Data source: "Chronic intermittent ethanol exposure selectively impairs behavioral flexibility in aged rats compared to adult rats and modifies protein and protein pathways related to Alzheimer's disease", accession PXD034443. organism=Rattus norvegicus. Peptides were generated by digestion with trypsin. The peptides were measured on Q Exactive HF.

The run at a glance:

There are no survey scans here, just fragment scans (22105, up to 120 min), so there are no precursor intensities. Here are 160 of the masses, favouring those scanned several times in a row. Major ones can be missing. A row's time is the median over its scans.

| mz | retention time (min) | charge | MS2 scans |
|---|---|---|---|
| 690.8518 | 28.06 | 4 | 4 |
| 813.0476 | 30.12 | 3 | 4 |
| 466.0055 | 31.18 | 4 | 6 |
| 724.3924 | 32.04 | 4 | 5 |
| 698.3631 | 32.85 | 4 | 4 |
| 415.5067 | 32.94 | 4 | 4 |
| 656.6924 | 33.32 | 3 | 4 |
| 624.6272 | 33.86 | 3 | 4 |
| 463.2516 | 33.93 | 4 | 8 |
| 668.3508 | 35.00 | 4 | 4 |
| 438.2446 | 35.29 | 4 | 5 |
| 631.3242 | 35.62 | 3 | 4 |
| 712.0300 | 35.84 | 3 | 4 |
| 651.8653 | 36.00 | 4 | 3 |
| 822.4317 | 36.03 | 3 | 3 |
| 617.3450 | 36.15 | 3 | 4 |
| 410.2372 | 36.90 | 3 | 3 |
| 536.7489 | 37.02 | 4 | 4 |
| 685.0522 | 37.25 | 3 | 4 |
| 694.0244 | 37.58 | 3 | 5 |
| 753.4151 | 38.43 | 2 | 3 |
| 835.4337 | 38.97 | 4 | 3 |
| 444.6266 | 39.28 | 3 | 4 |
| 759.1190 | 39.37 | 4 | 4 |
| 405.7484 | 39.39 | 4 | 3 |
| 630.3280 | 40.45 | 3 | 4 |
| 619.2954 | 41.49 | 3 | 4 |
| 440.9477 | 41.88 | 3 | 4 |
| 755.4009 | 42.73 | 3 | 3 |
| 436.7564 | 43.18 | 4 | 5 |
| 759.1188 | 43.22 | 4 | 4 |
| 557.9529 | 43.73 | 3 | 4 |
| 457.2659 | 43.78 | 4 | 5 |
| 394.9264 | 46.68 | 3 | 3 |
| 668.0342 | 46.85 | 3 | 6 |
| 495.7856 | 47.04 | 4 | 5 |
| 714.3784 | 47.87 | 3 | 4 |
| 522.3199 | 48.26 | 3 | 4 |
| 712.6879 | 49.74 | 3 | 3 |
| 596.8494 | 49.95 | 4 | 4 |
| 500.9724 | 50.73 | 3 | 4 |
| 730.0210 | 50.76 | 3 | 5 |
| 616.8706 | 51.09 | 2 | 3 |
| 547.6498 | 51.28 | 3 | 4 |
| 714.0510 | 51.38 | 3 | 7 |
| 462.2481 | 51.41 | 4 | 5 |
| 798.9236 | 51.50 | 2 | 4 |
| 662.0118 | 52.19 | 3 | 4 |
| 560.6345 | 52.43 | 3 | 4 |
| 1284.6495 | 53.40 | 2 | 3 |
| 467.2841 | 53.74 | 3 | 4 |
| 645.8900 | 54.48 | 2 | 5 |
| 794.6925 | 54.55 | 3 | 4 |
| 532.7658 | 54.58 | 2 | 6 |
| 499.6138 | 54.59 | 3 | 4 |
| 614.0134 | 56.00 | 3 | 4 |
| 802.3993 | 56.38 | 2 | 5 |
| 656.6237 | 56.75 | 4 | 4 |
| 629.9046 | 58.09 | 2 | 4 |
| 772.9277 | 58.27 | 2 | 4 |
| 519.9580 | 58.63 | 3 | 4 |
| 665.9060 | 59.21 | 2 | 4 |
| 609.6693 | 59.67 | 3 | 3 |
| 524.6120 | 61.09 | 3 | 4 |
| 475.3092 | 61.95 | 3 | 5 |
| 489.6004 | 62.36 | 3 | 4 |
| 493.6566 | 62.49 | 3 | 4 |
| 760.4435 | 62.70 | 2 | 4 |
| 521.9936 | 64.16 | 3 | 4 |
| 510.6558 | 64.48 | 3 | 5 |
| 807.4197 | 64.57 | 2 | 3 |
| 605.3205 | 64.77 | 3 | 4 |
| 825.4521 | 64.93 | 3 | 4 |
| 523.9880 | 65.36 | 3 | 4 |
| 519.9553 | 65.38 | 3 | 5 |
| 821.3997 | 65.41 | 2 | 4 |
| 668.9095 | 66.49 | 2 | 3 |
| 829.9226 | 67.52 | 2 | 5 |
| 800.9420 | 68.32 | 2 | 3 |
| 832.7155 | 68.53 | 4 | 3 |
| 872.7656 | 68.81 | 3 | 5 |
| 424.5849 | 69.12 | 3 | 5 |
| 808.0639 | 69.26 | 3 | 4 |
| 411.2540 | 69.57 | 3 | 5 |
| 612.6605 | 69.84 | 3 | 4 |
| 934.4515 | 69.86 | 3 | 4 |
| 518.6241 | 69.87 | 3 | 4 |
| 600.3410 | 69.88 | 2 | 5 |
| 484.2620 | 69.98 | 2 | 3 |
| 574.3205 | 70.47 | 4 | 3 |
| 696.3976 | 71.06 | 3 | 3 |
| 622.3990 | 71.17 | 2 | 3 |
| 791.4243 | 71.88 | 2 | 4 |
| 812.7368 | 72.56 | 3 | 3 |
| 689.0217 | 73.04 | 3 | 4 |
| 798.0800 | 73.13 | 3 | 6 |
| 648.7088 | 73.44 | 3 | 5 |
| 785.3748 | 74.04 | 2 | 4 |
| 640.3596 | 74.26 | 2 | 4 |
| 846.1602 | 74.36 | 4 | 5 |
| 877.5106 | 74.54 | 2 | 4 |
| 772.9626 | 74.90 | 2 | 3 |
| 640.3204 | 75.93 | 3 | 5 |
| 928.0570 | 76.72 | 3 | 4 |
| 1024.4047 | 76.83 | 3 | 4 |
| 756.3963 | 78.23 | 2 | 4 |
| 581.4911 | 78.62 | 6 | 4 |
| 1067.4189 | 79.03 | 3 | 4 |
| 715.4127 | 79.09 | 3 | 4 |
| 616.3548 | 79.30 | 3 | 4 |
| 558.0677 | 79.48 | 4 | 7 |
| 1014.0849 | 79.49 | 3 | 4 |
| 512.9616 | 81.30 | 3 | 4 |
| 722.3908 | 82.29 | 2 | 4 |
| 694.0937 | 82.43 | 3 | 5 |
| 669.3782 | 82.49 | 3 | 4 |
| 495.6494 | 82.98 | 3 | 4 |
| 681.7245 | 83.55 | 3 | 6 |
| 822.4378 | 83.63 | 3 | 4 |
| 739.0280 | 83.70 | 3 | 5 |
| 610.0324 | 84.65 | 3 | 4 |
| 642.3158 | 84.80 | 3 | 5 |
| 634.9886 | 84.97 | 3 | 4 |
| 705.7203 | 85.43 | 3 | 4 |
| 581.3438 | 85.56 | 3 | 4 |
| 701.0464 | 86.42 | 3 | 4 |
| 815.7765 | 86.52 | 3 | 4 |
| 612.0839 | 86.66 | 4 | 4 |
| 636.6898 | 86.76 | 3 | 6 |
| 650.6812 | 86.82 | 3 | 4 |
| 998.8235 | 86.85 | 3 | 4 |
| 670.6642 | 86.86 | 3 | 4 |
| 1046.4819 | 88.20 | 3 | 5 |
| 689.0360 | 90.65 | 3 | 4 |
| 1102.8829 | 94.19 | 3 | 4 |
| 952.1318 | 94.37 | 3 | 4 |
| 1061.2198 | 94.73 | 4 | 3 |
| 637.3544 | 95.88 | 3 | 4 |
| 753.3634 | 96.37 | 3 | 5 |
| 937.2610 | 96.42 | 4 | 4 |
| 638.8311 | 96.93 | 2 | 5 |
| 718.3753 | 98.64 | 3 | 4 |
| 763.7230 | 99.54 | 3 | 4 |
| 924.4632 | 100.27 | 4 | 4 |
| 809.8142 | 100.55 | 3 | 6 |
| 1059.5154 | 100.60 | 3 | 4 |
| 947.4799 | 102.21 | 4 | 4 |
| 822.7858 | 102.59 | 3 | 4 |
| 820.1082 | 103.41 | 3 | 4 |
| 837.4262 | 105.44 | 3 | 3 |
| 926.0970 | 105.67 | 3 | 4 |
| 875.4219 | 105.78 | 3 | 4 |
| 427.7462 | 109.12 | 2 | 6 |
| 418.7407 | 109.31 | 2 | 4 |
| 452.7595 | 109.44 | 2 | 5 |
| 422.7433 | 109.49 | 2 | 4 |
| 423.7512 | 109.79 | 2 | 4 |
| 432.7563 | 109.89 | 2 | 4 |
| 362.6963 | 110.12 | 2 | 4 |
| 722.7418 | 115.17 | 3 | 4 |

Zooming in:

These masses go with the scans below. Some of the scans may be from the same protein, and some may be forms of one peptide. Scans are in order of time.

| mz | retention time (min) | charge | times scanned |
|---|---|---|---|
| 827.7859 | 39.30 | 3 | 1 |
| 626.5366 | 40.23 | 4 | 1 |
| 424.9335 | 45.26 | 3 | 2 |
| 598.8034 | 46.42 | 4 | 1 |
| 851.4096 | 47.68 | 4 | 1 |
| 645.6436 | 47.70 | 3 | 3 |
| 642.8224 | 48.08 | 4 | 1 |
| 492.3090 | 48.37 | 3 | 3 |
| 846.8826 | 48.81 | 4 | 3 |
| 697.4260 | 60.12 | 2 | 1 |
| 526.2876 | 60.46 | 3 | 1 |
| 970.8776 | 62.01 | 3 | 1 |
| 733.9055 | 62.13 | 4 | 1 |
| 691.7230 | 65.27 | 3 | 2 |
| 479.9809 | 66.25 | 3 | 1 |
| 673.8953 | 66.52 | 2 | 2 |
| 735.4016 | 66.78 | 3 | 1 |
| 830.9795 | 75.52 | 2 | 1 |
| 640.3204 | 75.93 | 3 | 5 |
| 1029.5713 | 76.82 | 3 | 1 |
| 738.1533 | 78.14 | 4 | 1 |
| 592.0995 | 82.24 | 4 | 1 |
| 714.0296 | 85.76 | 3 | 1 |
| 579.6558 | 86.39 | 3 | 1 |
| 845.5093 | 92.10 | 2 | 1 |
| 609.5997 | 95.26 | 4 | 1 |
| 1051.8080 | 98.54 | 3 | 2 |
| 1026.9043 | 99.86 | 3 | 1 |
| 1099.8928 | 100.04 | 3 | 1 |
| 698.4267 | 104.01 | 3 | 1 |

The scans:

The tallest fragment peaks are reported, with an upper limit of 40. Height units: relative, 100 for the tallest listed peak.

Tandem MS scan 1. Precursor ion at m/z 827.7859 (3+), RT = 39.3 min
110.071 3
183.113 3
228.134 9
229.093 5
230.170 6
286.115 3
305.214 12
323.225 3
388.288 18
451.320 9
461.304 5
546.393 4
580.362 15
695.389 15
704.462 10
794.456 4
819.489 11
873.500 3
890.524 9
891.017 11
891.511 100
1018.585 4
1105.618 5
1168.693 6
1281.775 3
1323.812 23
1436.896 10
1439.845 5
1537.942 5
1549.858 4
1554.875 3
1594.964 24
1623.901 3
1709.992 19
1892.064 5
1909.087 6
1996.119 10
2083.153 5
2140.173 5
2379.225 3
Explained peaks:
m/z 451.320: y1 +K[+304.2071]
m/z 580.362: y2 +E
m/z 695.389: y3 +D
m/z 794.456: y4 +V
m/z 891.511: y5 +P
m/z 1323.812: y6 +K[+304.2071]
m/z 1436.896: y7 +L
m/z 1537.942: y8 +T
m/z 1594.964: y9 +G
m/z 1709.992: y10 +D
m/z 891.017: y11(2+) +A
m/z 1909.087: y12 +Q
m/z 1996.119: y13 +S
m/z 2083.153: y14 +S
m/z 2140.173: y15 +G
m/z 228.134: b2 +IN
m/z 873.500: y5-18
m/z 1892.064: y12-17
m/z 229.093: int NN
m/z 286.115: int NNG
m/z 546.393: int LK[+304.2071]
m/z 704.462: int GTLK[+304.2071]
m/z 305.214: whole tag
Likeliest peptide: INNGSSQADGTLK[+304.2071]PVDEK[+304.2071]
Reliability: confident, 99%
Protein: Calcium-activated potassium channel subunit alpha-1 (Kcnma1, Q62976)

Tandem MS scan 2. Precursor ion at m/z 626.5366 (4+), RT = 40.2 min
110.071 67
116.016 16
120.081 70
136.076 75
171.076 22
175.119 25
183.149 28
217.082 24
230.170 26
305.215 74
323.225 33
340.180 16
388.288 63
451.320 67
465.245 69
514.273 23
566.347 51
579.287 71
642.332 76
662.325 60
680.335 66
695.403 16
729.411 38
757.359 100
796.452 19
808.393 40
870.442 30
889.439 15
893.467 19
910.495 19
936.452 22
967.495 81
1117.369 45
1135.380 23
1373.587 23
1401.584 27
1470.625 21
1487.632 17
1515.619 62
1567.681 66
Explained peaks:
m/z 451.320: y1 +K[+304.2071]
m/z 566.347: y2 +D
m/z 729.411: y3 +Y
m/z 889.439: y4 +C[+57.0215]
m/z 1470.625: y9
m/z 1567.681: y10 +P
m/z 465.245: b1 +[+304.2071]-C[+57.0215]
m/z 579.287: b2 +N
m/z 680.335: b3 +T
m/z 808.393: b4 +Q
m/z 936.452: b5 +Q
m/z 1401.584: b9
m/z 1515.619: b10 +N
m/z 662.325: b3-18
m/z 1373.587: a9
m/z 1487.632: a10
m/z 136.076: immonium Y
m/z 305.215: whole tag
Likeliest peptide: [+304.2071]-C[+57.0215]NTQQPGC[+57.0215]ENVC[+57.0215]YDK[+304.2071] with a sodium ion in place of a proton (+21.982 Da); the site is not settled
Reliability: probable, 90%
Protein: Gap junction alpha-1 protein (Gja1, P08050)

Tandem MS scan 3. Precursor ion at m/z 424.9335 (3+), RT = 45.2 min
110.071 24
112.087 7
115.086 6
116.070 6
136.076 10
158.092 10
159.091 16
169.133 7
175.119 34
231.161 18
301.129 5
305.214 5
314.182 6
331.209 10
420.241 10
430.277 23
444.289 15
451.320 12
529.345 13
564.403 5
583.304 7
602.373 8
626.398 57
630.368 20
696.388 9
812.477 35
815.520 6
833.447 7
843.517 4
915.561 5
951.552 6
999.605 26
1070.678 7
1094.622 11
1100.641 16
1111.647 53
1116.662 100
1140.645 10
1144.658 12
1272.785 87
Explained peaks:
m/z 175.119: y1 +R
m/z 331.209: y3 +GV
m/z 430.277: y4 +V
m/z 529.345: y5 +V
m/z 626.398: y6 +P
m/z 812.477: y7 +W
m/z 231.161: b1(2+) +[+304.2071]-R
m/z 843.517: b4 +WPV
m/z 999.605: b6 +VG
m/z 158.092: y1-17
m/z 314.182: y3-17
m/z 630.368: b2-17
m/z 815.520: a4
m/z 1272.785: precursor
m/z 112.087: immonium R-17
m/z 159.091: immonium W
m/z 305.214: whole tag
Likeliest peptide: [+304.2071]-RWPVVGVR
Reliability: confident, 99%
Protein: Glycerol-3-phosphate dehydrogenase, mitochondrial (Gpd2, P35571)

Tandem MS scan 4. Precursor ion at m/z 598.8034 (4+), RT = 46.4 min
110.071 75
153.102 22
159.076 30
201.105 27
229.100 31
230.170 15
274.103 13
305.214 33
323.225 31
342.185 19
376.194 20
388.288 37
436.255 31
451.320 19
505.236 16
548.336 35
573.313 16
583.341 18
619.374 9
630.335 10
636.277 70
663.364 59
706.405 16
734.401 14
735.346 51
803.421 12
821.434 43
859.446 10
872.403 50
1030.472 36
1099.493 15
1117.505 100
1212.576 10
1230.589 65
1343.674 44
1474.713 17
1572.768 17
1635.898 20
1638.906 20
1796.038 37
Explained peaks:
m/z 376.194: y4
m/z 505.236: y5 +E
m/z 636.277: y6 +M
m/z 735.346: y7 +V
m/z 872.403: y8 +H
m/z 1030.472: y10 +GT
m/z 1117.505: y11 +S
m/z 1230.589: y12 +L
m/z 1343.674: y13 +L
m/z 1474.713: y14 +M
m/z 159.076: b2 +SA
m/z 274.103: b3 +D
m/z 706.405: b4 +K[+304.2071]
m/z 821.434: b5 +D
m/z 1099.493: y11-18
m/z 1212.576: y12-18
m/z 803.421: b5-18
m/z 201.105: int PM-28
m/z 229.100: int PM
m/z 342.185: int PML
m/z 548.336: int DK[+304.2071]
m/z 619.374: int ADK[+304.2071]
m/z 663.364: int DK[+304.2071]D
m/z 734.401: int ADK[+304.2071]D
m/z 110.071: immonium H
m/z 305.214: whole tag
Likeliest peptide: SADK[+304.2071]DPMLLSGTHVMEGSGR
Reliability: confident, 99%
Protein: Plasma membrane calcium-transporting ATPase 3 (Atp2b3, Q64568)

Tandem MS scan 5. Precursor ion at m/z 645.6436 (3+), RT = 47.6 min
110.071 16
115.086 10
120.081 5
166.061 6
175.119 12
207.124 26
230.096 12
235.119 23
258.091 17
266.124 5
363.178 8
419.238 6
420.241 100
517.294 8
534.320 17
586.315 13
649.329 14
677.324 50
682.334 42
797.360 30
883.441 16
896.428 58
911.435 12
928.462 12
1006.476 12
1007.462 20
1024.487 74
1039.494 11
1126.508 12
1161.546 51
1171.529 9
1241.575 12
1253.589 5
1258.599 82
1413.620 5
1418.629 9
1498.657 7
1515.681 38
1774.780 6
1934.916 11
Explained peaks:
m/z 175.119: y1 +R
m/z 682.334: y5
m/z 797.360: y6 +D
m/z 896.428: y7 +V
m/z 1024.487: y8 +Q
m/z 1161.546: y9 +H
m/z 1258.599: y10 +P
m/z 1418.629: y11 +C[+57.0215]
m/z 1515.681: y12 +P
m/z 420.241: b1 +[+304.2071]-D
m/z 517.294: b2 +P
m/z 677.324: b3 +C[+57.0215]
m/z 911.435: b5 +PH
m/z 1039.494: b6 +Q
m/z 1253.589: b8 +VD
m/z 1413.620: b9 +C[+57.0215]
m/z 1006.476: y8-18
m/z 1007.462: y8-17
m/z 1241.575: y10-17
m/z 1498.657: y12-17
m/z 649.329: a3
m/z 883.441: a5
m/z 1934.916: precursor
m/z 207.124: int PH-28
m/z 230.096: int PC[+57.0215]-28
m/z 235.119: int PH
m/z 258.091: int PC[+57.0215]
m/z 266.124: int HQ
m/z 363.178: int PHQ
m/z 110.071: immonium H
m/z 120.081: immonium F
Likeliest peptide: [+304.2071]-DPC[+57.0215]PHQVDC[+57.0215]FLSR
Reliability: confident, 99%
Protein: Gap junction alpha-1 protein (Gja1, P08050)

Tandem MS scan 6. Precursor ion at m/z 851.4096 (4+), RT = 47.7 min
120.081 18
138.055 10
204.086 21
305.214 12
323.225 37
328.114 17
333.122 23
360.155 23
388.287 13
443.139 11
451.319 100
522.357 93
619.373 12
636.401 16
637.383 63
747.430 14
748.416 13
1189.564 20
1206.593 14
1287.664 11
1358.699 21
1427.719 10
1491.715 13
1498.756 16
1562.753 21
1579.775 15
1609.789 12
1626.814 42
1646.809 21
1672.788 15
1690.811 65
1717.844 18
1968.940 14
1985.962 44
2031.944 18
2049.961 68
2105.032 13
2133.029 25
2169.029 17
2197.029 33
Explained peaks:
m/z 451.319: y1 +K[+304.2071]
m/z 522.357: y2 +A
m/z 637.383: y3 +N[+0.9840]
m/z 1206.593: y8
m/z 1491.715: b12
m/z 1562.753: b13 +A
m/z 1690.811: b14 +Q
m/z 2049.961: b17 +PFD
m/z 2197.029: b18 +F
m/z 619.373: y3-18
m/z 747.430: y4-18
m/z 748.416: y4-17
m/z 1189.564: y8-17
m/z 1427.719: b12-64
m/z 1498.756: b13-64
m/z 1626.814: b14-64
m/z 1672.788: b14-18
m/z 1985.962: b17-64
m/z 2031.944: b17-18
m/z 2133.029: b18-64
m/z 2169.029: a18
m/z 328.114: int PDD
m/z 360.155: int PFD
m/z 120.081: immonium F
m/z 305.214: whole tag
Likeliest peptide: [+304.2071]-M[+15.9949]GQAGSTISNSHAQPFDFPDDNQN[+0.9840]AK[+304.2071]
Reliability: possible, 45%
Other possibilities: [+304.2071]-M[+15.9949]GQAGSTISNSHAQPFDFPDDN[+0.9840]QNAK[+304.2071] - unlikely, 35%
Protein: Gap junction alpha-1 protein (Gja1, P08050)

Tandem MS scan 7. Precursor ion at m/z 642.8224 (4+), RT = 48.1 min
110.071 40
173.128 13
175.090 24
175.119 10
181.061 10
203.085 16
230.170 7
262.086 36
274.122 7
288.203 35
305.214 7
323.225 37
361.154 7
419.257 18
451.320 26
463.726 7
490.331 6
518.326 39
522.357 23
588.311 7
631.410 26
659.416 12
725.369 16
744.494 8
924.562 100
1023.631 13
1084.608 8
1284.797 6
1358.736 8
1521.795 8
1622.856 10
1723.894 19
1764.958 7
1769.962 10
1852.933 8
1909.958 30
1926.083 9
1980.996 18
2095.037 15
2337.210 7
Explained peaks:
m/z 175.119: y1 +R
m/z 288.203: y2 +L
m/z 588.311: y5 +AND
m/z 725.369: y6 +H
m/z 110.071: immonium H
m/z 305.214: whole tag
Likeliest peptide: [+304.2071]-MAASLNAGETTYSLEHANDLR
Reliability: possible, 60%
Protein: Rabenosyn, RAB effector (Rbsn, D3ZL11), if the peptide is right

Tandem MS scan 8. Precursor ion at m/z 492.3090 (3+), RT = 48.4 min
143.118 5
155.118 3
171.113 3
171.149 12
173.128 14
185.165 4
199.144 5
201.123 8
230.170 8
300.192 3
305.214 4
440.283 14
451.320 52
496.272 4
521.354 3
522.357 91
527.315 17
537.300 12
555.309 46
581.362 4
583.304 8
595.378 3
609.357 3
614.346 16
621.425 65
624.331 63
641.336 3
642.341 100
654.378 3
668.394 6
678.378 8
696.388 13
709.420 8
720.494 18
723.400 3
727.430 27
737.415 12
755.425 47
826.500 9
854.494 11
Explained peaks:
m/z 451.320: y1 +K[+304.2071]
m/z 522.357: y2 +A
m/z 621.425: y3 +V
m/z 720.494: y4 +V
m/z 555.309: b2 +[+304.2071]-SY
m/z 642.341: b3 +S
m/z 755.425: b4 +L
m/z 854.494: b5 +V
m/z 537.300: b2-18
m/z 624.331: b3-18
m/z 737.415: b4-18
m/z 527.315: a2
m/z 614.346: a3
m/z 727.430: a4
m/z 826.500: a5
m/z 143.118: int VA-28
m/z 171.113: int VA
m/z 171.149: int VV-28
m/z 173.128: int SL-28
m/z 199.144: int VV
m/z 201.123: int SL
m/z 300.192: int SLV
m/z 305.214: whole tag
Likeliest peptide: [+304.2071]-SYSLVVAK[+304.2071]
Reliability: confident, 99%
Protein: Erythrocyte membrane protein band 4.1-like 2 (Epb41l2, A0A0G2K162)

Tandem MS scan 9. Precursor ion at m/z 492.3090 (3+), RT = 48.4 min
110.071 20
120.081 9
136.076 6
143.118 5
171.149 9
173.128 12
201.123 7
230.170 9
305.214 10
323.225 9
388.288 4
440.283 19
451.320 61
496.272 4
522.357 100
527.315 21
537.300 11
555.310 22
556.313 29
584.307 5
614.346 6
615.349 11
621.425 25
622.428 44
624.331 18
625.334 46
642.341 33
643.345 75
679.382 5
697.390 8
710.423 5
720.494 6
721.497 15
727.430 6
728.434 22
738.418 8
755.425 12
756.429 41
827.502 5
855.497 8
Same precursor as scan 8 and at about the same time. Shared peaks include that scan's b2, b3, b4, y1, y2, y3 and y4.
Explained peaks:
m/z 451.320: y1 +K[+304.2071]
m/z 522.357: y2 +A
m/z 621.425: y3 +V
m/z 720.494: y4 +V
m/z 555.310: b2 +[+304.2071]-SY
m/z 642.341: b3 +S
m/z 755.425: b4 +L
m/z 537.300: b2-18
m/z 624.331: b3-18
m/z 527.315: a2
m/z 614.346: a3
m/z 727.430: a4
m/z 173.128: int SL-28
m/z 201.123: int SL
m/z 136.076: immonium Y
m/z 305.214: whole tag
Likeliest peptide: [+304.2071]-SYSLVVAK[+304.2071]
Reliability: confident, 99%
Protein: Erythrocyte membrane protein band 4.1-like 2 (Epb41l2, A0A0G2K162)

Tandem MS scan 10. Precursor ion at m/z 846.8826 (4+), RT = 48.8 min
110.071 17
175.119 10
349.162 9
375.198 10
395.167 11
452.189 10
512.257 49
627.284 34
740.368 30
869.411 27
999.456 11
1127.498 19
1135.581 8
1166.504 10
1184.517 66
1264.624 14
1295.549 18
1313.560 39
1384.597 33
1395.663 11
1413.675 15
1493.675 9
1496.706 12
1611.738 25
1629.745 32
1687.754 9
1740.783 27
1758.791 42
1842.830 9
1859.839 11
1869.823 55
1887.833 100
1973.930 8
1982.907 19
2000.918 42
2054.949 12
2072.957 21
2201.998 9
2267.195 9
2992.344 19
Explained peaks:
m/z 175.119: y1 +R
m/z 375.198: y3 +AE
m/z 512.257: y4 +H
m/z 627.284: y5 +D
m/z 740.368: y6 +I
m/z 869.411: y7 +E
m/z 1127.498: y9 +EE
m/z 1184.517: y10 +G
m/z 1313.560: y11 +E
m/z 1384.597: y12 +A
m/z 395.167: b4
m/z 452.189: b5 +G
m/z 1413.675: b11
m/z 1629.745: b13 +TD
m/z 1758.791: b14 +E
m/z 1887.833: b15 +E
m/z 2000.918: b16 +L
m/z 1166.504: y10-18
m/z 1295.549: y11-18
m/z 1135.581: b9-18
m/z 1264.624: b10-18
m/z 1395.663: b11-18
m/z 1496.706: b12-18
m/z 1611.738: b13-18
m/z 1740.783: b14-18
m/z 1869.823: b15-18
m/z 1982.907: b16-18
m/z 1859.839: a15
m/z 349.162: int GHGP
m/z 110.071: immonium H
Likeliest peptide: EAGHGPGK[+304.2071]DEMTDEELAEGEEEIDHAER
Reliability: confident, 99%
Protein: Plasma membrane calcium-transporting ATPase 3 (Atp2b3, Q64568)

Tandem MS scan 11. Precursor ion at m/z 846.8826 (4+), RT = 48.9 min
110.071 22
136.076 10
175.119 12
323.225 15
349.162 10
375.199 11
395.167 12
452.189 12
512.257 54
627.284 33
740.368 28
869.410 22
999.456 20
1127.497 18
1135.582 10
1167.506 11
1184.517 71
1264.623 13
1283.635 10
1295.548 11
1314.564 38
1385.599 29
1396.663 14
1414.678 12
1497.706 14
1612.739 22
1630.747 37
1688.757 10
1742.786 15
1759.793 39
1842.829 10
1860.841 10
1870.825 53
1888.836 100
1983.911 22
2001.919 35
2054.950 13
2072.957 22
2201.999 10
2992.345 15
Same precursor as scan 10 and at about the same time. Shared peaks include that scan's y1, y3, y4, y5, y6, y7, y9 and y10.
Explained peaks:
m/z 175.119: y1 +R
m/z 375.199: y3 +AE
m/z 512.257: y4 +H
m/z 627.284: y5 +D
m/z 740.368: y6 +I
m/z 869.410: y7 +E
m/z 1127.497: y9 +EE
m/z 1184.517: y10 +G
m/z 395.167: b4
m/z 452.189: b5 +G
m/z 1295.548: y11-18
m/z 1135.582: b9-18
m/z 1264.623: b10-18
m/z 1314.564: b22-17(2+)
m/z 349.162: int GHGP
m/z 110.071: immonium H
Likeliest peptide: EAGHGPGK[+304.2071]DEMTDEELAEGEEEIDHAER
Reliability: probable, 90%
Protein: Plasma membrane calcium-transporting ATPase 3 (Atp2b3, Q64568)

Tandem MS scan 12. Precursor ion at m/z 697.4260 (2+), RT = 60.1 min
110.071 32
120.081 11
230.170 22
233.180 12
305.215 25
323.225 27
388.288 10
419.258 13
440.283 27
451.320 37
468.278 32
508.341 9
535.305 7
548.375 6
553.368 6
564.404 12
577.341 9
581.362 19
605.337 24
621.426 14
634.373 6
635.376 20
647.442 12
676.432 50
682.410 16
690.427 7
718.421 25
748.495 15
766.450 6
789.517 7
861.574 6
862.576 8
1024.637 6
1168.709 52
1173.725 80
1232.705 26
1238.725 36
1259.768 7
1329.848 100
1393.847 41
Explained peaks:
m/z 451.320: y1 +K[+304.2071]
m/z 508.341: y2 +G
m/z 676.432: y4 +PA
m/z 789.517: y5 +I
m/z 419.258: b1 +[+304.2071]-N
m/z 605.337: b2 +W
m/z 718.421: b3 +I
m/z 577.341: a2
m/z 690.427: a3
m/z 1393.847: precursor
m/z 305.215: whole tag
Likeliest peptide: [+304.2071]-NWIPAGK[+304.2071]
Reliability: confident, 99%
Protein: Homer protein homolog 3 (Homer3, Q9Z2X5)

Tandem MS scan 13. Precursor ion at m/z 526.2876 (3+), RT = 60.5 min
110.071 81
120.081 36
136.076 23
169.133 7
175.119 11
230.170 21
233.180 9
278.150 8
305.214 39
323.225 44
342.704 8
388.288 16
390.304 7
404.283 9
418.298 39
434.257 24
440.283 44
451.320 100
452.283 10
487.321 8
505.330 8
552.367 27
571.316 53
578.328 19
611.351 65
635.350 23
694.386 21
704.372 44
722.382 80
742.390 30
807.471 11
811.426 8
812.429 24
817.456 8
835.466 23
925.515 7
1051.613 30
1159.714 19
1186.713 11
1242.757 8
Explained peaks:
m/z 451.320: y1 +K[+304.2071]
m/z 611.351: y2 +C[+57.0215]
m/z 742.390: y3 +M
m/z 418.298: b1 +[+304.2071]-L
m/z 578.328: b2 +C[+57.0215]
m/z 635.350: b3 +G
m/z 722.382: b4 +S
m/z 835.466: b5 +I
m/z 704.372: b4-18
m/z 817.456: b5-18
m/z 390.304: a1
m/z 694.386: a4
m/z 807.471: a5
m/z 305.214: whole tag
Likeliest peptide: [+304.2071]-LC[+57.0215]GSIMC[+57.0215]K[+304.2071]
Reliability: confident, 99%
Protein: Rabenosyn, RAB effector (Rbsn, D3ZL11)

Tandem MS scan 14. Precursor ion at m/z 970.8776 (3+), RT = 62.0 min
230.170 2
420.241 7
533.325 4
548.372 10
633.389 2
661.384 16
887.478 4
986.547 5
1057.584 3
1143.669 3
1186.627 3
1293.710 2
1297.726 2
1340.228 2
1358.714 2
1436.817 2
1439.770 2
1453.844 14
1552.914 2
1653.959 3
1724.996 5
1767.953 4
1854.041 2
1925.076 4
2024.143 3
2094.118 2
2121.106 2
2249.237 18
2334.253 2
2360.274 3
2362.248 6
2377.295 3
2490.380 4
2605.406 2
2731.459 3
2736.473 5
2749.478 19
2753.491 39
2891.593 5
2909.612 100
Explained peaks:
m/z 548.372: y2 +PK[+304.2071]
m/z 1143.669: y8
m/z 1453.844: y11 +PGR
m/z 1552.914: y12 +V
m/z 1653.959: y13 +T
m/z 1724.996: y14 +A
m/z 1854.041: y15 +E
m/z 1925.076: y16 +A
m/z 2024.143: y17 +V
m/z 420.241: b1 +[+304.2071]-D
m/z 533.325: b2 +I
m/z 661.384: b3 +Q
m/z 887.478: b5 +PE
m/z 986.547: b6 +V
m/z 1057.584: b7 +A
m/z 1186.627: b8 +E
m/z 1358.714: b10 +AT
m/z 1767.953: b14
m/z 1436.817: y11-17
m/z 2360.274: y20-18
m/z 1439.770: b11-18
m/z 633.389: a3
Likeliest peptide: [+304.2071]-DIQPEVAEATVPGRPGAELQPK[+304.2071]
Reliability: confident, 99%
Protein: Mitochondrial proton/calcium exchanger protein (Letm1, Q5XIN6)

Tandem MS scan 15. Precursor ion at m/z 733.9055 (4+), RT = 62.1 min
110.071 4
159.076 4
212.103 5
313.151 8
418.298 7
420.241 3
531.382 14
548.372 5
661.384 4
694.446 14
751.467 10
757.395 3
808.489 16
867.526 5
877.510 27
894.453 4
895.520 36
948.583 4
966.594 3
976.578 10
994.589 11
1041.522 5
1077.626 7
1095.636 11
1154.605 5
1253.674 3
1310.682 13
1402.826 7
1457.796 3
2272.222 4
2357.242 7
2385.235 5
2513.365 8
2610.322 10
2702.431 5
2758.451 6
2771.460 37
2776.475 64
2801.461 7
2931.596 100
Explained peaks: -
Likeliest peptide: none found

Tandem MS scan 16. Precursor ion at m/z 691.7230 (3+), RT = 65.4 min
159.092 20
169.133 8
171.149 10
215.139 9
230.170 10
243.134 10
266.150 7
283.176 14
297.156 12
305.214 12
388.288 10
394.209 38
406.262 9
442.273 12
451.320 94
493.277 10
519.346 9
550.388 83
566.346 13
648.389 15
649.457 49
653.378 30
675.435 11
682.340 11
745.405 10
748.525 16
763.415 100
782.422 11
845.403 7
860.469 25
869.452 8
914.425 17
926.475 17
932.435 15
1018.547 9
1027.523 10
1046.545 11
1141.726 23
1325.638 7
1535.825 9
Explained peaks:
m/z 451.320: y1 +K[+304.2071]
m/z 550.388: y2 +V
m/z 649.457: y3 +V
m/z 748.525: y4 +V
m/z 1141.726: y8
m/z 243.134: b2 +LE
m/z 682.340: b7
m/z 845.403: b8 +Y
m/z 932.435: b9 +S
m/z 1325.638: b13
m/z 914.425: b9-18
m/z 215.139: a2
m/z 266.150: int PPA
m/z 297.156: int PAQ
m/z 394.209: int PPAQ
m/z 493.277: int PPAQV
m/z 305.214: whole tag
Likeliest peptide: LEEGGPVYSPPAQVVVK[+304.2071]
Reliability: confident, 99%
Protein: Mitochondrial proton/calcium exchanger protein (Letm1, Q5XIN6)

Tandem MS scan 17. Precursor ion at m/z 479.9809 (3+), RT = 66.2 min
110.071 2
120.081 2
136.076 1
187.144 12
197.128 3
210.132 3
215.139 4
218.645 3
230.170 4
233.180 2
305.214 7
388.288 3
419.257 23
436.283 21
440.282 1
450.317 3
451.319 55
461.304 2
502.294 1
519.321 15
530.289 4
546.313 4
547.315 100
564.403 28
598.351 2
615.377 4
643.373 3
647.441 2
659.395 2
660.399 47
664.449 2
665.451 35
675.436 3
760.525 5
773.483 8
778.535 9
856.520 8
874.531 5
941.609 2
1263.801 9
Explained peaks:
m/z 451.319: y1 +K[+304.2071]
m/z 564.403: y2 +L
m/z 665.451: y3 +T
m/z 778.535: y4 +L
m/z 419.257: b1 +[+304.2071]-N
m/z 547.315: b2 +Q
m/z 660.399: b3 +L
m/z 773.483: b4 +L
m/z 874.531: b5 +T
m/z 647.441: y3-18
m/z 760.525: y4-18
m/z 530.289: b2-17
m/z 643.373: b3-17
m/z 856.520: b5-18
m/z 519.321: a2
m/z 187.144: int LT-28
m/z 197.128: int LT-18
m/z 215.139: int LT
m/z 305.214: whole tag
Likeliest peptide: [+304.2071]-NQLLTLK[+304.2071]
Reliability: confident, 99%
Protein: Tubulin-specific chaperone E (Tbce, Q5FVQ9)

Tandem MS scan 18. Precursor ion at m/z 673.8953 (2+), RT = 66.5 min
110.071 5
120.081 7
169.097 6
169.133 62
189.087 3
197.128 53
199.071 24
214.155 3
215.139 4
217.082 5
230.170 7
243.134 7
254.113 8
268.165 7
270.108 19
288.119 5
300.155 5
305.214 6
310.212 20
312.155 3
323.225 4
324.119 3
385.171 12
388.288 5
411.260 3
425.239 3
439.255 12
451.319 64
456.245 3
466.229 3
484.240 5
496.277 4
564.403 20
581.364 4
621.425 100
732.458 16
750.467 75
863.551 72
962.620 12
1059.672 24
Explained peaks:
m/z 451.319: y1 +K[+304.2071]
m/z 564.403: y2 +L
m/z 621.425: y3 +G
m/z 750.467: y4 +E
m/z 863.551: y5 +L
m/z 962.620: y6 +V
m/z 1059.672: y7 +P
m/z 217.082: b2 +DT
m/z 288.119: b3 +A
m/z 385.171: b4 +P
m/z 484.240: b5 +V
m/z 732.458: y4-18
m/z 199.071: b2-18
m/z 270.108: b3-18
m/z 466.229: b5-18
m/z 189.087: a2
m/z 456.245: a5
m/z 169.097: int AP
m/z 169.133: int PV-28
m/z 197.128: int PV
m/z 215.139: int LE-28
m/z 243.134: int LE
m/z 268.165: int APV
m/z 300.155: int LEG
m/z 310.212: int PVL
m/z 439.255: int PVLE
m/z 496.277: int PVLEG
m/z 305.214: whole tag
Likeliest peptide: DTAPVLEGLK[+304.2071]
Reliability: confident, 99%
Protein: Mitochondrial proton/calcium exchanger protein (Letm1, Q5XIN6)

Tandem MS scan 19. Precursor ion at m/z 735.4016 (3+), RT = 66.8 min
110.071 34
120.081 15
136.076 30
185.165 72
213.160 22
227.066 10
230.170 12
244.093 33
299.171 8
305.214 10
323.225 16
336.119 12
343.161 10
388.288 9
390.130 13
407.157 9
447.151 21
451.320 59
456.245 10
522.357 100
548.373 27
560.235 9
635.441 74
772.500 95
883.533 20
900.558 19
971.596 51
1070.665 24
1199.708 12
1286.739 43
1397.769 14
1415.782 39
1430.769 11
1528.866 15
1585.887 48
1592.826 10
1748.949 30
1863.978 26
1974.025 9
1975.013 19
Explained peaks:
m/z 451.320: y1 +K[+304.2071]
m/z 522.357: y2 +A
m/z 635.441: y3 +L
m/z 772.500: y4 +H
m/z 900.558: y5 +Q
m/z 971.596: y6 +A
m/z 1070.665: y7 +V
m/z 1199.708: y8 +E
m/z 1286.739: y9 +S
m/z 1415.782: y10 +E
m/z 1528.866: y11 +L
m/z 1585.887: y12 +G
m/z 1748.949: y13 +Y
m/z 1863.978: y14 +D
m/z 213.160: b2 +LV
m/z 456.245: b4 +QD
m/z 883.533: y5-17
m/z 1397.769: y10-18
m/z 1974.025: y15-18
m/z 1975.013: y15-17
m/z 185.165: a2
m/z 244.093: int QD
m/z 299.171: int VAQ
m/z 336.119: int DYG
m/z 343.161: int VQD
m/z 407.157: int QDY
m/z 110.071: immonium H
m/z 136.076: immonium Y
m/z 305.214: whole tag
Likeliest peptide: LVQDYGLESEVAQHLAK[+304.2071]
Reliability: confident, 99%
Protein: Glycerol-3-phosphate dehydrogenase, mitochondrial (Gpd2, P35571)

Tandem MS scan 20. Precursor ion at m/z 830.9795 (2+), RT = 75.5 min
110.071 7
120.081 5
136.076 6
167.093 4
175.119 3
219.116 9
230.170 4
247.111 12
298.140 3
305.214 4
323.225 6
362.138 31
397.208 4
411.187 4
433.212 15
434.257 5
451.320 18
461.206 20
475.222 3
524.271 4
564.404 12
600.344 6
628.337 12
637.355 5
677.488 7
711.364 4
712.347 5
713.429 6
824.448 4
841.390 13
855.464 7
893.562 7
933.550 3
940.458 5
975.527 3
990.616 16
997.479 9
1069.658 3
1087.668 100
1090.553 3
Explained peaks:
m/z 451.320: y1 +K[+304.2071]
m/z 564.404: y2 +L
m/z 677.488: y3 +I
m/z 893.562: y5 +SE
m/z 990.616: y6 +P
m/z 1087.668: y7 +P
m/z 247.111: b2 +M[+15.9949]V
m/z 362.138: b3 +D
m/z 461.206: b4 +V
m/z 1069.658: y7-18
m/z 298.140: b3-64
m/z 397.208: b4-64
m/z 219.116: a2
m/z 433.212: a4
m/z 411.187: int PPSE
m/z 524.271: int PPSEI
m/z 637.355: int PPSEIL
m/z 305.214: whole tag
Likeliest peptide: M[+15.9949]VDVIPPSEILK[+304.2071]
Reliability: confident, 99%
Protein: Mitochondrial proton/calcium exchanger protein (Letm1, Q5XIN6)

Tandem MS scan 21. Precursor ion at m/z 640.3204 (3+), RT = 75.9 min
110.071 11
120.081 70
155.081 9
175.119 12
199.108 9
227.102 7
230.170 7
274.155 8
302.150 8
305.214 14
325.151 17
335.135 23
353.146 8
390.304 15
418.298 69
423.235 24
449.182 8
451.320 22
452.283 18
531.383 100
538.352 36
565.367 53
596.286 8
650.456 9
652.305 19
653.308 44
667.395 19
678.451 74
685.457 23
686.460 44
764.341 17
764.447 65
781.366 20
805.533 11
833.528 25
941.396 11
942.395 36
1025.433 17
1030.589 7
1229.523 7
Explained peaks:
m/z 175.119: y1 +R
m/z 423.235: y3 +FT
m/z 652.305: y6 +GGD
m/z 418.298: b1 +[+304.2071]-I
m/z 531.383: b2 +I
m/z 685.457: b4 +PG
m/z 390.304: a1
m/z 302.150: int PGF
m/z 449.182: int PGFM[+15.9949]
m/z 120.081: immonium F
m/z 305.214: whole tag
Likeliest peptide: [+304.2071]-IIPGFM[+15.9949]C[+57.0215]QGGDFTR
Reliability: probable, 90%
Protein: Peptidyl-prolyl cis-trans isomerase A (Ppia, P10111)

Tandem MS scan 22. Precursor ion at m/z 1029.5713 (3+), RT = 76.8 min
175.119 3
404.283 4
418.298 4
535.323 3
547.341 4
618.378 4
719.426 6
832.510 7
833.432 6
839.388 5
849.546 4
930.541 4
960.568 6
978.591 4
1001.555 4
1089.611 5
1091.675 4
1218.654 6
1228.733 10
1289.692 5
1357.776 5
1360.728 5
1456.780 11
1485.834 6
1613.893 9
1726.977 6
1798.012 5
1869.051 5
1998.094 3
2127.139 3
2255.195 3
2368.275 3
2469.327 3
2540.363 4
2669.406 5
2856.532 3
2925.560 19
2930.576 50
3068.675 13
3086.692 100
Explained peaks:
m/z 175.119: y1 +R
m/z 849.546: y4 +ELK[+304.2071]
m/z 978.591: y5 +E
m/z 1091.675: y6 +L
m/z 1228.733: y7 +H
m/z 1357.776: y8 +E
m/z 1485.834: y9 +Q
m/z 1613.893: y10 +Q
m/z 1726.977: y11 +I
m/z 1798.012: y12 +A
m/z 1869.051: y13 +A
m/z 1998.094: y14 +E
m/z 2127.139: y15 +E
m/z 2255.195: y16 +Q
m/z 2368.275: y17 +L
m/z 2469.327: y18 +T
m/z 2540.363: y19 +A
m/z 2669.406: y20 +E
m/z 418.298: b1 +[+304.2071]-L
m/z 547.341: b2 +E
m/z 618.378: b3 +A
m/z 719.426: b4 +T
m/z 832.510: b5 +L
m/z 960.568: b6 +Q
m/z 1089.611: b7 +E
m/z 1218.654: b8 +E
m/z 1289.692: b9 +A
m/z 1360.728: b10 +A
m/z 3086.692: precursor
Likeliest peptide: [+304.2071]-LEATLQEEAAIQQEHLEELK[+304.2071]R
Reliability: confident, 99%
Protein: Mitochondrial proton/calcium exchanger protein (Letm1, Q5XIN6)

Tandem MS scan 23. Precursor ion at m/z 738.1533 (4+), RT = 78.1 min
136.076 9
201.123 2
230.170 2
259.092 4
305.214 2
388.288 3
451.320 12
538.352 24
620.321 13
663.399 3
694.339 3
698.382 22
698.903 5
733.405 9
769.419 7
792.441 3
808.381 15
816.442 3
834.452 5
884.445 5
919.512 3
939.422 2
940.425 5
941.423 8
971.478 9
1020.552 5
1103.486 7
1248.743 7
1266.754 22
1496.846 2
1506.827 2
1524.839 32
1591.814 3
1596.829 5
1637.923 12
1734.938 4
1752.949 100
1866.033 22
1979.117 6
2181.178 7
Explained peaks:
m/z 451.320: y1 +K[+304.2071]
m/z 538.352: y2 +S
m/z 698.382: y3 +C[+57.0215]
m/z 769.419: y4 +A
m/z 884.445: y5 +D
m/z 971.478: y6 +S
m/z 620.321: b3 +[+304.2071]-GEE
m/z 733.405: b4 +I
m/z 834.452: b5 +T
m/z 1266.754: b6 +K[+304.2071]
m/z 1524.839: b8 +EE
m/z 1637.923: b9 +I
m/z 1752.949: b10 +D
m/z 1866.033: b11 +I
m/z 1979.117: b12 +L
m/z 2181.178: b14 +SD
m/z 816.442: b5-18
m/z 1248.743: b6-18
m/z 1506.827: b8-18
m/z 1734.938: b10-18
m/z 1496.846: a8
m/z 201.123: int LS
m/z 259.092: int EE
m/z 663.399: int TK[+304.2071]E
m/z 792.441: int TK[+304.2071]EE
m/z 305.214: whole tag
Likeliest peptide: [+304.2071]-GEEITK[+304.2071]EEIDILSDAC[+57.0215]SK[+304.2071]
Reliability: confident, 99%
Protein: Mitochondrial proton/calcium exchanger protein (Letm1, Q5XIN6)

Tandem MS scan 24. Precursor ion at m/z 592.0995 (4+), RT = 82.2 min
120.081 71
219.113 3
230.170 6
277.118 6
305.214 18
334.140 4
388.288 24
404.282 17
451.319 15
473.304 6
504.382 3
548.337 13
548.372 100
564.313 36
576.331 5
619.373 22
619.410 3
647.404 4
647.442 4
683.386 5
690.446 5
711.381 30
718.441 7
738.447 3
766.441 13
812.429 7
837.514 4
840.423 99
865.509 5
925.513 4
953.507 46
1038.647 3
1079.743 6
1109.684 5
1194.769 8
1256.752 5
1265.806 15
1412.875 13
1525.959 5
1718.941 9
Explained peaks:
m/z 451.319: y1 +K[+304.2071]
m/z 548.372: y2 +P
m/z 647.442: y3 +V
m/z 1079.743: y4 +K[+304.2071]
m/z 1194.769: y5 +D
m/z 1265.806: y6 +A
m/z 1412.875: y7 +F
m/z 1525.959: y8 +L
m/z 404.282: b1 +[+304.2071]-V
m/z 564.313: b2 +C[+57.0215]
m/z 711.381: b3 +F
m/z 840.423: b4 +E
m/z 953.507: b5 +L
m/z 1718.941: b9
m/z 683.386: a3
m/z 812.429: a4
m/z 925.513: a5
m/z 219.113: int FA
m/z 277.118: int FE
m/z 334.140: int FAD
m/z 548.337: int DK[+304.2071]
m/z 619.373: int ADK[+304.2071]
m/z 647.404: int DK[+304.2071]V
m/z 718.441: int ADK[+304.2071]V
m/z 766.441: int FADK[+304.2071]
m/z 120.081: immonium F
m/z 305.214: whole tag
Likeliest peptide: [+304.2071]-VC[+57.0215]FELFADK[+304.2071]VPK[+304.2071]
Reliability: confident, 99%
Protein: Peptidyl-prolyl cis-trans isomerase A (Ppia, P10111)

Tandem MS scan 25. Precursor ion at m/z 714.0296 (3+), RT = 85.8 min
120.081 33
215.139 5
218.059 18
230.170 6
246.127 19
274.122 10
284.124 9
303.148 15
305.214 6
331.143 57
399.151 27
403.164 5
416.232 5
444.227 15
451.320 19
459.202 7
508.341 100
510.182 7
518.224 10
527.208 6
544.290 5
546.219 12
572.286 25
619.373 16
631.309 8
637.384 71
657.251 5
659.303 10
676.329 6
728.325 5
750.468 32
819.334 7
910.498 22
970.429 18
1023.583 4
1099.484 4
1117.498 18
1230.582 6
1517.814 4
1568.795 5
Explained peaks:
m/z 451.320: y1 +K[+304.2071]
m/z 508.341: y2 +G
m/z 637.384: y3 +E
m/z 750.468: y4 +L
m/z 910.498: y5 +C[+57.0215]
m/z 1023.583: y6 +L
m/z 1568.795: y11
m/z 218.059: b2 +C[+57.0215]G
m/z 331.143: b3 +I
m/z 444.227: b4 +I
m/z 572.286: b5 +Q
m/z 970.429: b9
m/z 1117.498: b10 +F
m/z 1230.582: b11 +L
m/z 619.373: y3-18
m/z 1099.484: b10-18
m/z 303.148: a3
m/z 416.232: a4
m/z 544.290: a5
m/z 246.127: int LC[+57.0215]-28
m/z 274.122: int LC[+57.0215]
m/z 284.124: int PGE
m/z 399.151: int PGED
m/z 403.164: int C[+57.0215]LE
m/z 546.219: int PGEDF
m/z 659.303: int PGEDFL
m/z 120.081: immonium F
m/z 305.214: whole tag
Likeliest peptide: C[+57.0215]GIIQPGEDFLC[+57.0215]LEGK[+304.2071]
Reliability: confident, 99%
Protein: Plasma membrane calcium-transporting ATPase 3 (Atp2b3, Q64568)

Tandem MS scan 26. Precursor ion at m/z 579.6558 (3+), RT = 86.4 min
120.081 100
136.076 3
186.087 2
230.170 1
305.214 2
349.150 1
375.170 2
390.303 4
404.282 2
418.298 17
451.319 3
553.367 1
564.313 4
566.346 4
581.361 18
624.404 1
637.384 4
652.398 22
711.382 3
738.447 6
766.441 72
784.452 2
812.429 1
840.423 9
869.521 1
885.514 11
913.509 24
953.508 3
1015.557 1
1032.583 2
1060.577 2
Against scan 24, the neutral mass is about 628.42 Da lighter. Shared peaks include that scan's b1, b2, b3, b4, b5 and y1. Shifted by that mass: that scan's y5 to 566.346 (y2 here), y6 to 637.384 (y3 here), y7 to 784.452 (y4 here).
Explained peaks:
m/z 451.319: y1 +K[+304.2071]
m/z 566.346: y2 +D
m/z 637.384: y3 +A
m/z 784.452: y4 +F
m/z 404.282: b1 +[+304.2071]-V
m/z 564.313: b2 +C[+57.0215]
m/z 711.382: b3 +F
m/z 840.423: b4 +E
m/z 953.508: b5 +L
m/z 766.441: y4-18
m/z 812.429: a4
m/z 120.081: immonium F
m/z 305.214: whole tag
Likeliest peptide: [+304.2071]-VC[+57.0215]FELFADK[+304.2071]
Reliability: confident, 99%
Protein: Peptidyl-prolyl cis-trans isomerase A (Ppia, P10111)

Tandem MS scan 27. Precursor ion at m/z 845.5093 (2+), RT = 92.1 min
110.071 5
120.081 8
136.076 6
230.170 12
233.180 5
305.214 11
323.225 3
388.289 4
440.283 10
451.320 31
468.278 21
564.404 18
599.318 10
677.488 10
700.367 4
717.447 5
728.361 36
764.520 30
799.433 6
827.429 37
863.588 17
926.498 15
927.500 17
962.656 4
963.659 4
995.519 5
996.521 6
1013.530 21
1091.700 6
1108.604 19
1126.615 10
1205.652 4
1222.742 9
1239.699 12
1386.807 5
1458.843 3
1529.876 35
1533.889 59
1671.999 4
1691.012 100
Explained peaks:
m/z 451.320: y1 +K[+304.2071]
m/z 564.404: y2 +L
m/z 677.488: y3 +L
m/z 764.520: y4 +S
m/z 863.588: y5 +V
m/z 962.656: y6 +V
m/z 1091.700: y7 +E
m/z 1222.742: y8 +M
m/z 468.278: b1 +[+304.2071]-Y
m/z 599.318: b2 +M
m/z 728.361: b3 +E
m/z 827.429: b4 +V
m/z 926.498: b5 +V
m/z 1013.530: b6 +S
m/z 1126.615: b7 +L
m/z 1239.699: b8 +L
m/z 995.519: b6-18
m/z 1108.604: b7-18
m/z 440.283: a1
m/z 700.367: a3
m/z 799.433: a4
m/z 136.076: immonium Y
m/z 305.214: whole tag
m/z 927.500: b5+i
m/z 963.659: y6+i
m/z 996.521: b6-18+i
Likeliest peptide: [+304.2071]-YMEVVSLLK[+304.2071]
Reliability: confident, 99%
Protein: Glycerol-3-phosphate dehydrogenase, mitochondrial (Gpd2, P35571)

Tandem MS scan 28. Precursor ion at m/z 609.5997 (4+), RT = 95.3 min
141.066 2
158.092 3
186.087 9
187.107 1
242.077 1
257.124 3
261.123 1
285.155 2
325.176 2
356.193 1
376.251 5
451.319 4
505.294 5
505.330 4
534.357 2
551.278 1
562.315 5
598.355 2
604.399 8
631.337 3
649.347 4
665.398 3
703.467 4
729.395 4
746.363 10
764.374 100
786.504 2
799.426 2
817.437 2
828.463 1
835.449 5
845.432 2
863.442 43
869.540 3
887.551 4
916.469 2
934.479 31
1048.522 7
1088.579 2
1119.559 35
Explained peaks:
m/z 451.319: y1 +K[+304.2071]
m/z 598.355: y2 +M[+15.9949]
m/z 729.395: y3 +M
m/z 828.463: y4 +V
m/z 1088.579: y6 +PY
m/z 505.330: b2 +[+304.2071]-TV
m/z 604.399: b3 +V
m/z 703.467: b4 +V
m/z 534.357: y2-64
m/z 665.398: y3-64
m/z 786.504: b5-18
m/z 887.551: b6-18
Likeliest peptide: [+304.2071]-TVVVTTILESPYVMM[+15.9949]K[+304.2071]
Reliability: probable, 85%
Protein: Glutamate receptor 2 (Gria2, P19491)

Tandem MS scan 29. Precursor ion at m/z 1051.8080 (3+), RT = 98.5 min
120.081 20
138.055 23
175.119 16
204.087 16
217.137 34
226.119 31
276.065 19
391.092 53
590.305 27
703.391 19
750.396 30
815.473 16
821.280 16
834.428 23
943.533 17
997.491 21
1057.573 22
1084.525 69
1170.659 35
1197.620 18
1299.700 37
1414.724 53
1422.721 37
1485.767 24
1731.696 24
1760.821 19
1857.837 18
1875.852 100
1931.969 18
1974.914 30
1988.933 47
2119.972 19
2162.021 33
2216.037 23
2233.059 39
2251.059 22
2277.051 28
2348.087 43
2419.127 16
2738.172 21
Explained peaks:
m/z 175.119: y1 +R
m/z 590.305: y5
m/z 703.391: y6 +I
m/z 834.428: y7 +M
m/z 997.491: y8 +Y
m/z 1084.525: y9 +S
m/z 1422.721: y12 +PQI
m/z 750.396: b4
m/z 1731.696: b12
m/z 120.081: immonium F
Likeliest peptide: [+304.2071]-TQTDFNDMEDDDPQISYMISAWAR
Reliability: probable, 90%
Protein: Importin 5 (Ipo5, A0ABK0LAL4)

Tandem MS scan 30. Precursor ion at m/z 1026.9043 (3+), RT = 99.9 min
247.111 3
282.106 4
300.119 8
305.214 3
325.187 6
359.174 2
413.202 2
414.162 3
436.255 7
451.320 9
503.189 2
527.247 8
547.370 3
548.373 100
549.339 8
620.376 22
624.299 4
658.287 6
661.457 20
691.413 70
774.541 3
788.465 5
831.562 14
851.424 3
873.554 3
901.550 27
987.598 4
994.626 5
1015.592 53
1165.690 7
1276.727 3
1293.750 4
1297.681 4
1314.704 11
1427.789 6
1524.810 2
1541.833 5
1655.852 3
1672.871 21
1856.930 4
Explained peaks:
m/z 451.320: y1 +K[+304.2071]
m/z 548.373: y2 +P
m/z 661.457: y3 +L
m/z 774.541: y4 +L
m/z 831.562: y5 +G
m/z 994.626: y6 +Y
m/z 1165.690: y8 +GN
m/z 1293.750: y9 +Q
m/z 436.255: b1 +[+304.2071]-M
m/z 549.339: b2 +L
m/z 620.376: b3 +A
m/z 691.413: b4 +A
m/z 788.465: b5 +P
m/z 901.550: b6 +I
m/z 1015.592: b7 +N
m/z 1314.704: b10 +PSD
m/z 1427.789: b11 +I
m/z 1541.833: b12 +N
m/z 1672.871: b13 +M
m/z 1276.727: y9-17
m/z 1297.681: b10-17
m/z 1524.810: b12-17
m/z 1655.852: b13-17
m/z 873.554: a6
m/z 987.598: a7
m/z 282.106: int PSD-18
m/z 300.119: int PSD
m/z 325.187: int PIN
m/z 359.174: int INM
m/z 413.202: int PSDI
m/z 414.162: int NPSD
m/z 527.247: int PSDIN
m/z 624.299: int PINPSD
m/z 658.287: int PSDINM
m/z 305.214: whole tag
Likeliest peptide: [+304.2071]-MLAAPINPSDINMIQGNYGLLPK[+304.2071]
Reliability: confident, 99%
Protein: Enoyl-[acyl-carrier-protein] reductase, mitochondrial (Mecr, Q9Z311)

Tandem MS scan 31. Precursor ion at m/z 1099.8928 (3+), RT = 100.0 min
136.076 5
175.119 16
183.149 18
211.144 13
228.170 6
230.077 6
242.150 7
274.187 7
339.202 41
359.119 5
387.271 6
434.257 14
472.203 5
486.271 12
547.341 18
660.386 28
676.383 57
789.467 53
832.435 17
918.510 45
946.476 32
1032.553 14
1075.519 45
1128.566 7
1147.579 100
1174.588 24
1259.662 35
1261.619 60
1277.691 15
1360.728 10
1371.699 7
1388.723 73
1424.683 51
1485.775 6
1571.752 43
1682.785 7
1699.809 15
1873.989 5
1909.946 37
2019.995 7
Explained peaks:
m/z 175.119: y1 +R
m/z 274.187: y2 +V
m/z 387.271: y3 +L
m/z 660.386: y5 +C[+57.0215]L
m/z 832.435: y7 +GD
m/z 946.476: y8 +N
m/z 1075.519: y9 +E
m/z 1174.588: y10 +V
m/z 1261.619: y11 +S
m/z 1424.683: y12 +Y
m/z 1571.752: y13 +F
m/z 1699.809: y14 +Q
m/z 1909.946: y16 +PL
m/z 434.257: b1 +[+304.2071]-E
m/z 547.341: b2 +I
m/z 676.383: b3 +E
m/z 789.467: b4 +L
m/z 918.510: b5 +E
m/z 1032.553: b6 +N
m/z 1147.579: b7 +D
m/z 1388.723: b9 +LQ
m/z 1485.775: b10 +P
m/z 1873.989: b13 +LQF
m/z 1682.785: y14-17
m/z 1371.699: b9-17
m/z 1360.728: a9
m/z 183.149: int PL-28
m/z 211.144: int PL
m/z 230.077: int ND
m/z 242.150: int LQ
m/z 339.202: int LQP
m/z 359.119: int END
m/z 472.203: int LEND
m/z 486.271: int PLQF
m/z 136.076: immonium Y
Likeliest peptide: [+304.2071]-EIELENDLQPLQFYSVENGDC[+57.0215]LLVR
Reliability: confident, 99%
Protein: Tubulin-specific chaperone E (Tbce, Q5FVQ9)

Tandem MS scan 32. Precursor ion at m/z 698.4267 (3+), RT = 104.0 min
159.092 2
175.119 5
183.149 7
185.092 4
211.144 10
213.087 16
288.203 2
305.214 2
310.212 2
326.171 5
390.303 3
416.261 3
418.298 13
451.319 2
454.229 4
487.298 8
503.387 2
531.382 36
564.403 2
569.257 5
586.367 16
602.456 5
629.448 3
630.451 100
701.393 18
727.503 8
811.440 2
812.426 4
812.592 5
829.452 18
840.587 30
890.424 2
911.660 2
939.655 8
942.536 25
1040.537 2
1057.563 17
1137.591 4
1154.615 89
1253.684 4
Explained peaks:
m/z 175.119: y1 +R
m/z 288.203: y2 +L
m/z 416.261: y3 +Q
m/z 487.298: y4 +A
m/z 586.367: y5 +V
m/z 701.393: y6 +D
m/z 829.452: y7 +Q
m/z 942.536: y8 +L
m/z 1057.563: y9 +D
m/z 1154.615: y10 +P
m/z 1253.684: y11 +V
m/z 418.298: b1 +[+304.2071]-L
m/z 531.382: b2 +L
m/z 630.451: b3 +V
m/z 727.503: b4 +P
m/z 840.587: b5 +L
m/z 939.655: b6 +V
m/z 811.440: y7-18
m/z 812.426: y7-17
m/z 1040.537: y9-17
m/z 1137.591: y10-17
m/z 390.303: a1
m/z 503.387: a2
m/z 602.456: a3
m/z 812.592: a5
m/z 911.660: a6
m/z 183.149: int PL-28
m/z 185.092: int PD-28
m/z 211.144: int PL
m/z 213.087: int PD
m/z 310.212: int LVP
m/z 326.171: int PDL
m/z 454.229: int PDLQ
m/z 569.257: int PDLQD
m/z 305.214: whole tag
Likeliest peptide: [+304.2071]-LLVPLVPDLQDVAQLR
Reliability: confident, 99%
Protein: Extended synaptotagmin-1 (Esyt1, Q9Z1X1)

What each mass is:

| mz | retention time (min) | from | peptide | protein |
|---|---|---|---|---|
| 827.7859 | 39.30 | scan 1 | INNGSSQADGTLK[+304.2071]PVDEK[+304.2071] | Kcnma1 |
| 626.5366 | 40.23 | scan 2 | [+304.2071]-C[+57.0215]NTQQPGC[+57.0215]ENVC[+57.0215]YDK[+304.2071] + a sodium ion in place of a proton (+21.982 Da) (site open) | Gja1 |
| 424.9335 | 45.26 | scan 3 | [+304.2071]-RWPVVGVR | Gpd2 |
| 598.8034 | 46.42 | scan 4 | SADK[+304.2071]DPMLLSGTHVMEGSGR | Atp2b3 |
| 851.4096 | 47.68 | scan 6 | [+304.2071]-M[+15.9949]GQAGSTISNSHAQPFDFPDDNQN[+0.9840]AK[+304.2071] (site uncertain) | Gja1 |
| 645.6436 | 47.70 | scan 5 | [+304.2071]-DPC[+57.0215]PHQVDC[+57.0215]FLSR | Gja1 |
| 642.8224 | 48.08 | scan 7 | [+304.2071]-MAASLNAGETTYSLEHANDLR (uncertain) | Rbsn, if the peptide is right |
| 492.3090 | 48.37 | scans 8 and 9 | [+304.2071]-SYSLVVAK[+304.2071] | Epb41l2 |
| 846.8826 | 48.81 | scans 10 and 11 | EAGHGPGK[+304.2071]DEMTDEELAEGEEEIDHAER | Atp2b3 |
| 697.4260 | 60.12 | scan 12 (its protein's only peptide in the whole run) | [+304.2071]-NWIPAGK[+304.2071] | Homer3 (rests on one peptide) |
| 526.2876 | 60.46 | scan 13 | [+304.2071]-LC[+57.0215]GSIMC[+57.0215]K[+304.2071] | Rbsn |
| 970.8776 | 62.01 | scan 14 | [+304.2071]-DIQPEVAEATVPGRPGAELQPK[+304.2071] | Letm1 |
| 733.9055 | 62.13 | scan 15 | no label | - |
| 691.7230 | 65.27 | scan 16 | LEEGGPVYSPPAQVVVK[+304.2071] | Letm1 |
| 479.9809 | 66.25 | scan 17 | [+304.2071]-NQLLTLK[+304.2071] | Tbce |
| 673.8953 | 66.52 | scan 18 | DTAPVLEGLK[+304.2071] | Letm1 |
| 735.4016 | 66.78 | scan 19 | LVQDYGLESEVAQHLAK[+304.2071] | Gpd2 |
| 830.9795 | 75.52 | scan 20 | M[+15.9949]VDVIPPSEILK[+304.2071] | Letm1 |
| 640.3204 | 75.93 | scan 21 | [+304.2071]-IIPGFM[+15.9949]C[+57.0215]QGGDFTR | Ppia |
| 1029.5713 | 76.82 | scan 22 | [+304.2071]-LEATLQEEAAIQQEHLEELK[+304.2071]R | Letm1 |
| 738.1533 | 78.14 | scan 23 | [+304.2071]-GEEITK[+304.2071]EEIDILSDAC[+57.0215]SK[+304.2071] | Letm1 |
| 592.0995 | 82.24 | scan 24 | [+304.2071]-VC[+57.0215]FELFADK[+304.2071]VPK[+304.2071] | Ppia |
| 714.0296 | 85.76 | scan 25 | C[+57.0215]GIIQPGEDFLC[+57.0215]LEGK[+304.2071] | Atp2b3 |
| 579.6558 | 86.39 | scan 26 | [+304.2071]-VC[+57.0215]FELFADK[+304.2071] | Ppia |
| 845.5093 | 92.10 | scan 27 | [+304.2071]-YMEVVSLLK[+304.2071] | Gpd2 |
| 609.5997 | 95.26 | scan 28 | [+304.2071]-TVVVTTILESPYVMM[+15.9949]K[+304.2071] | Gria2 |
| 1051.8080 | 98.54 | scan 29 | [+304.2071]-TQTDFNDMEDDDPQISYMISAWAR | Ipo5 |
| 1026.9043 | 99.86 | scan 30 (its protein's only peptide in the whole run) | [+304.2071]-MLAAPINPSDINMIQGNYGLLPK[+304.2071] | Mecr (rests on one peptide) |
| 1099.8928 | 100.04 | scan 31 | [+304.2071]-EIELENDLQPLQFYSVENGDC[+57.0215]LLVR | Tbce |
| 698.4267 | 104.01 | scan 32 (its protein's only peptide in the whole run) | [+304.2071]-LLVPLVPDLQDVAQLR | Esyt1 (rests on one peptide) |

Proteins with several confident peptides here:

- Scans 2, 5 and 6: 3 peptides of Gap junction alpha-1 protein (Gja1, P08050). These scans cover residues 54-68, 190-202 and 320-345 of its 382 residues.
- Scans 3, 19 and 27: 3 peptides of Glycerol-3-phosphate dehydrogenase, mitochondrial (Gpd2, P35571). These scans cover residues 246-254, 483-499 and 518-525 of its 727 residues.
- Scans 4, 10, 11 and 25: 3 peptides of Plasma membrane calcium-transporting ATPase 3 (Atp2b3, Q64568). These scans cover residues 254-273, 719-734 and 1068-1095 of its 1258 residues.
- Scans 14, 16, 18, 20, 22 and 23: 6 peptides of Mitochondrial proton/calcium exchanger protein (Letm1, Q5XIN6). These scans cover residues 133-149, 465-485 and 492-553 of its 739 residues.
- Scans 17 and 31: 2 peptides of Tubulin-specific chaperone E (Tbce, Q5FVQ9). These scans cover residues 440-446 and 499-523 of its 524 residues.
- Scans 21, 24 and 26: 3 peptides of Peptidyl-prolyl cis-trans isomerase A (Ppia, P10111). These scans cover residues 20-31 and 56-69 of its 164 residues.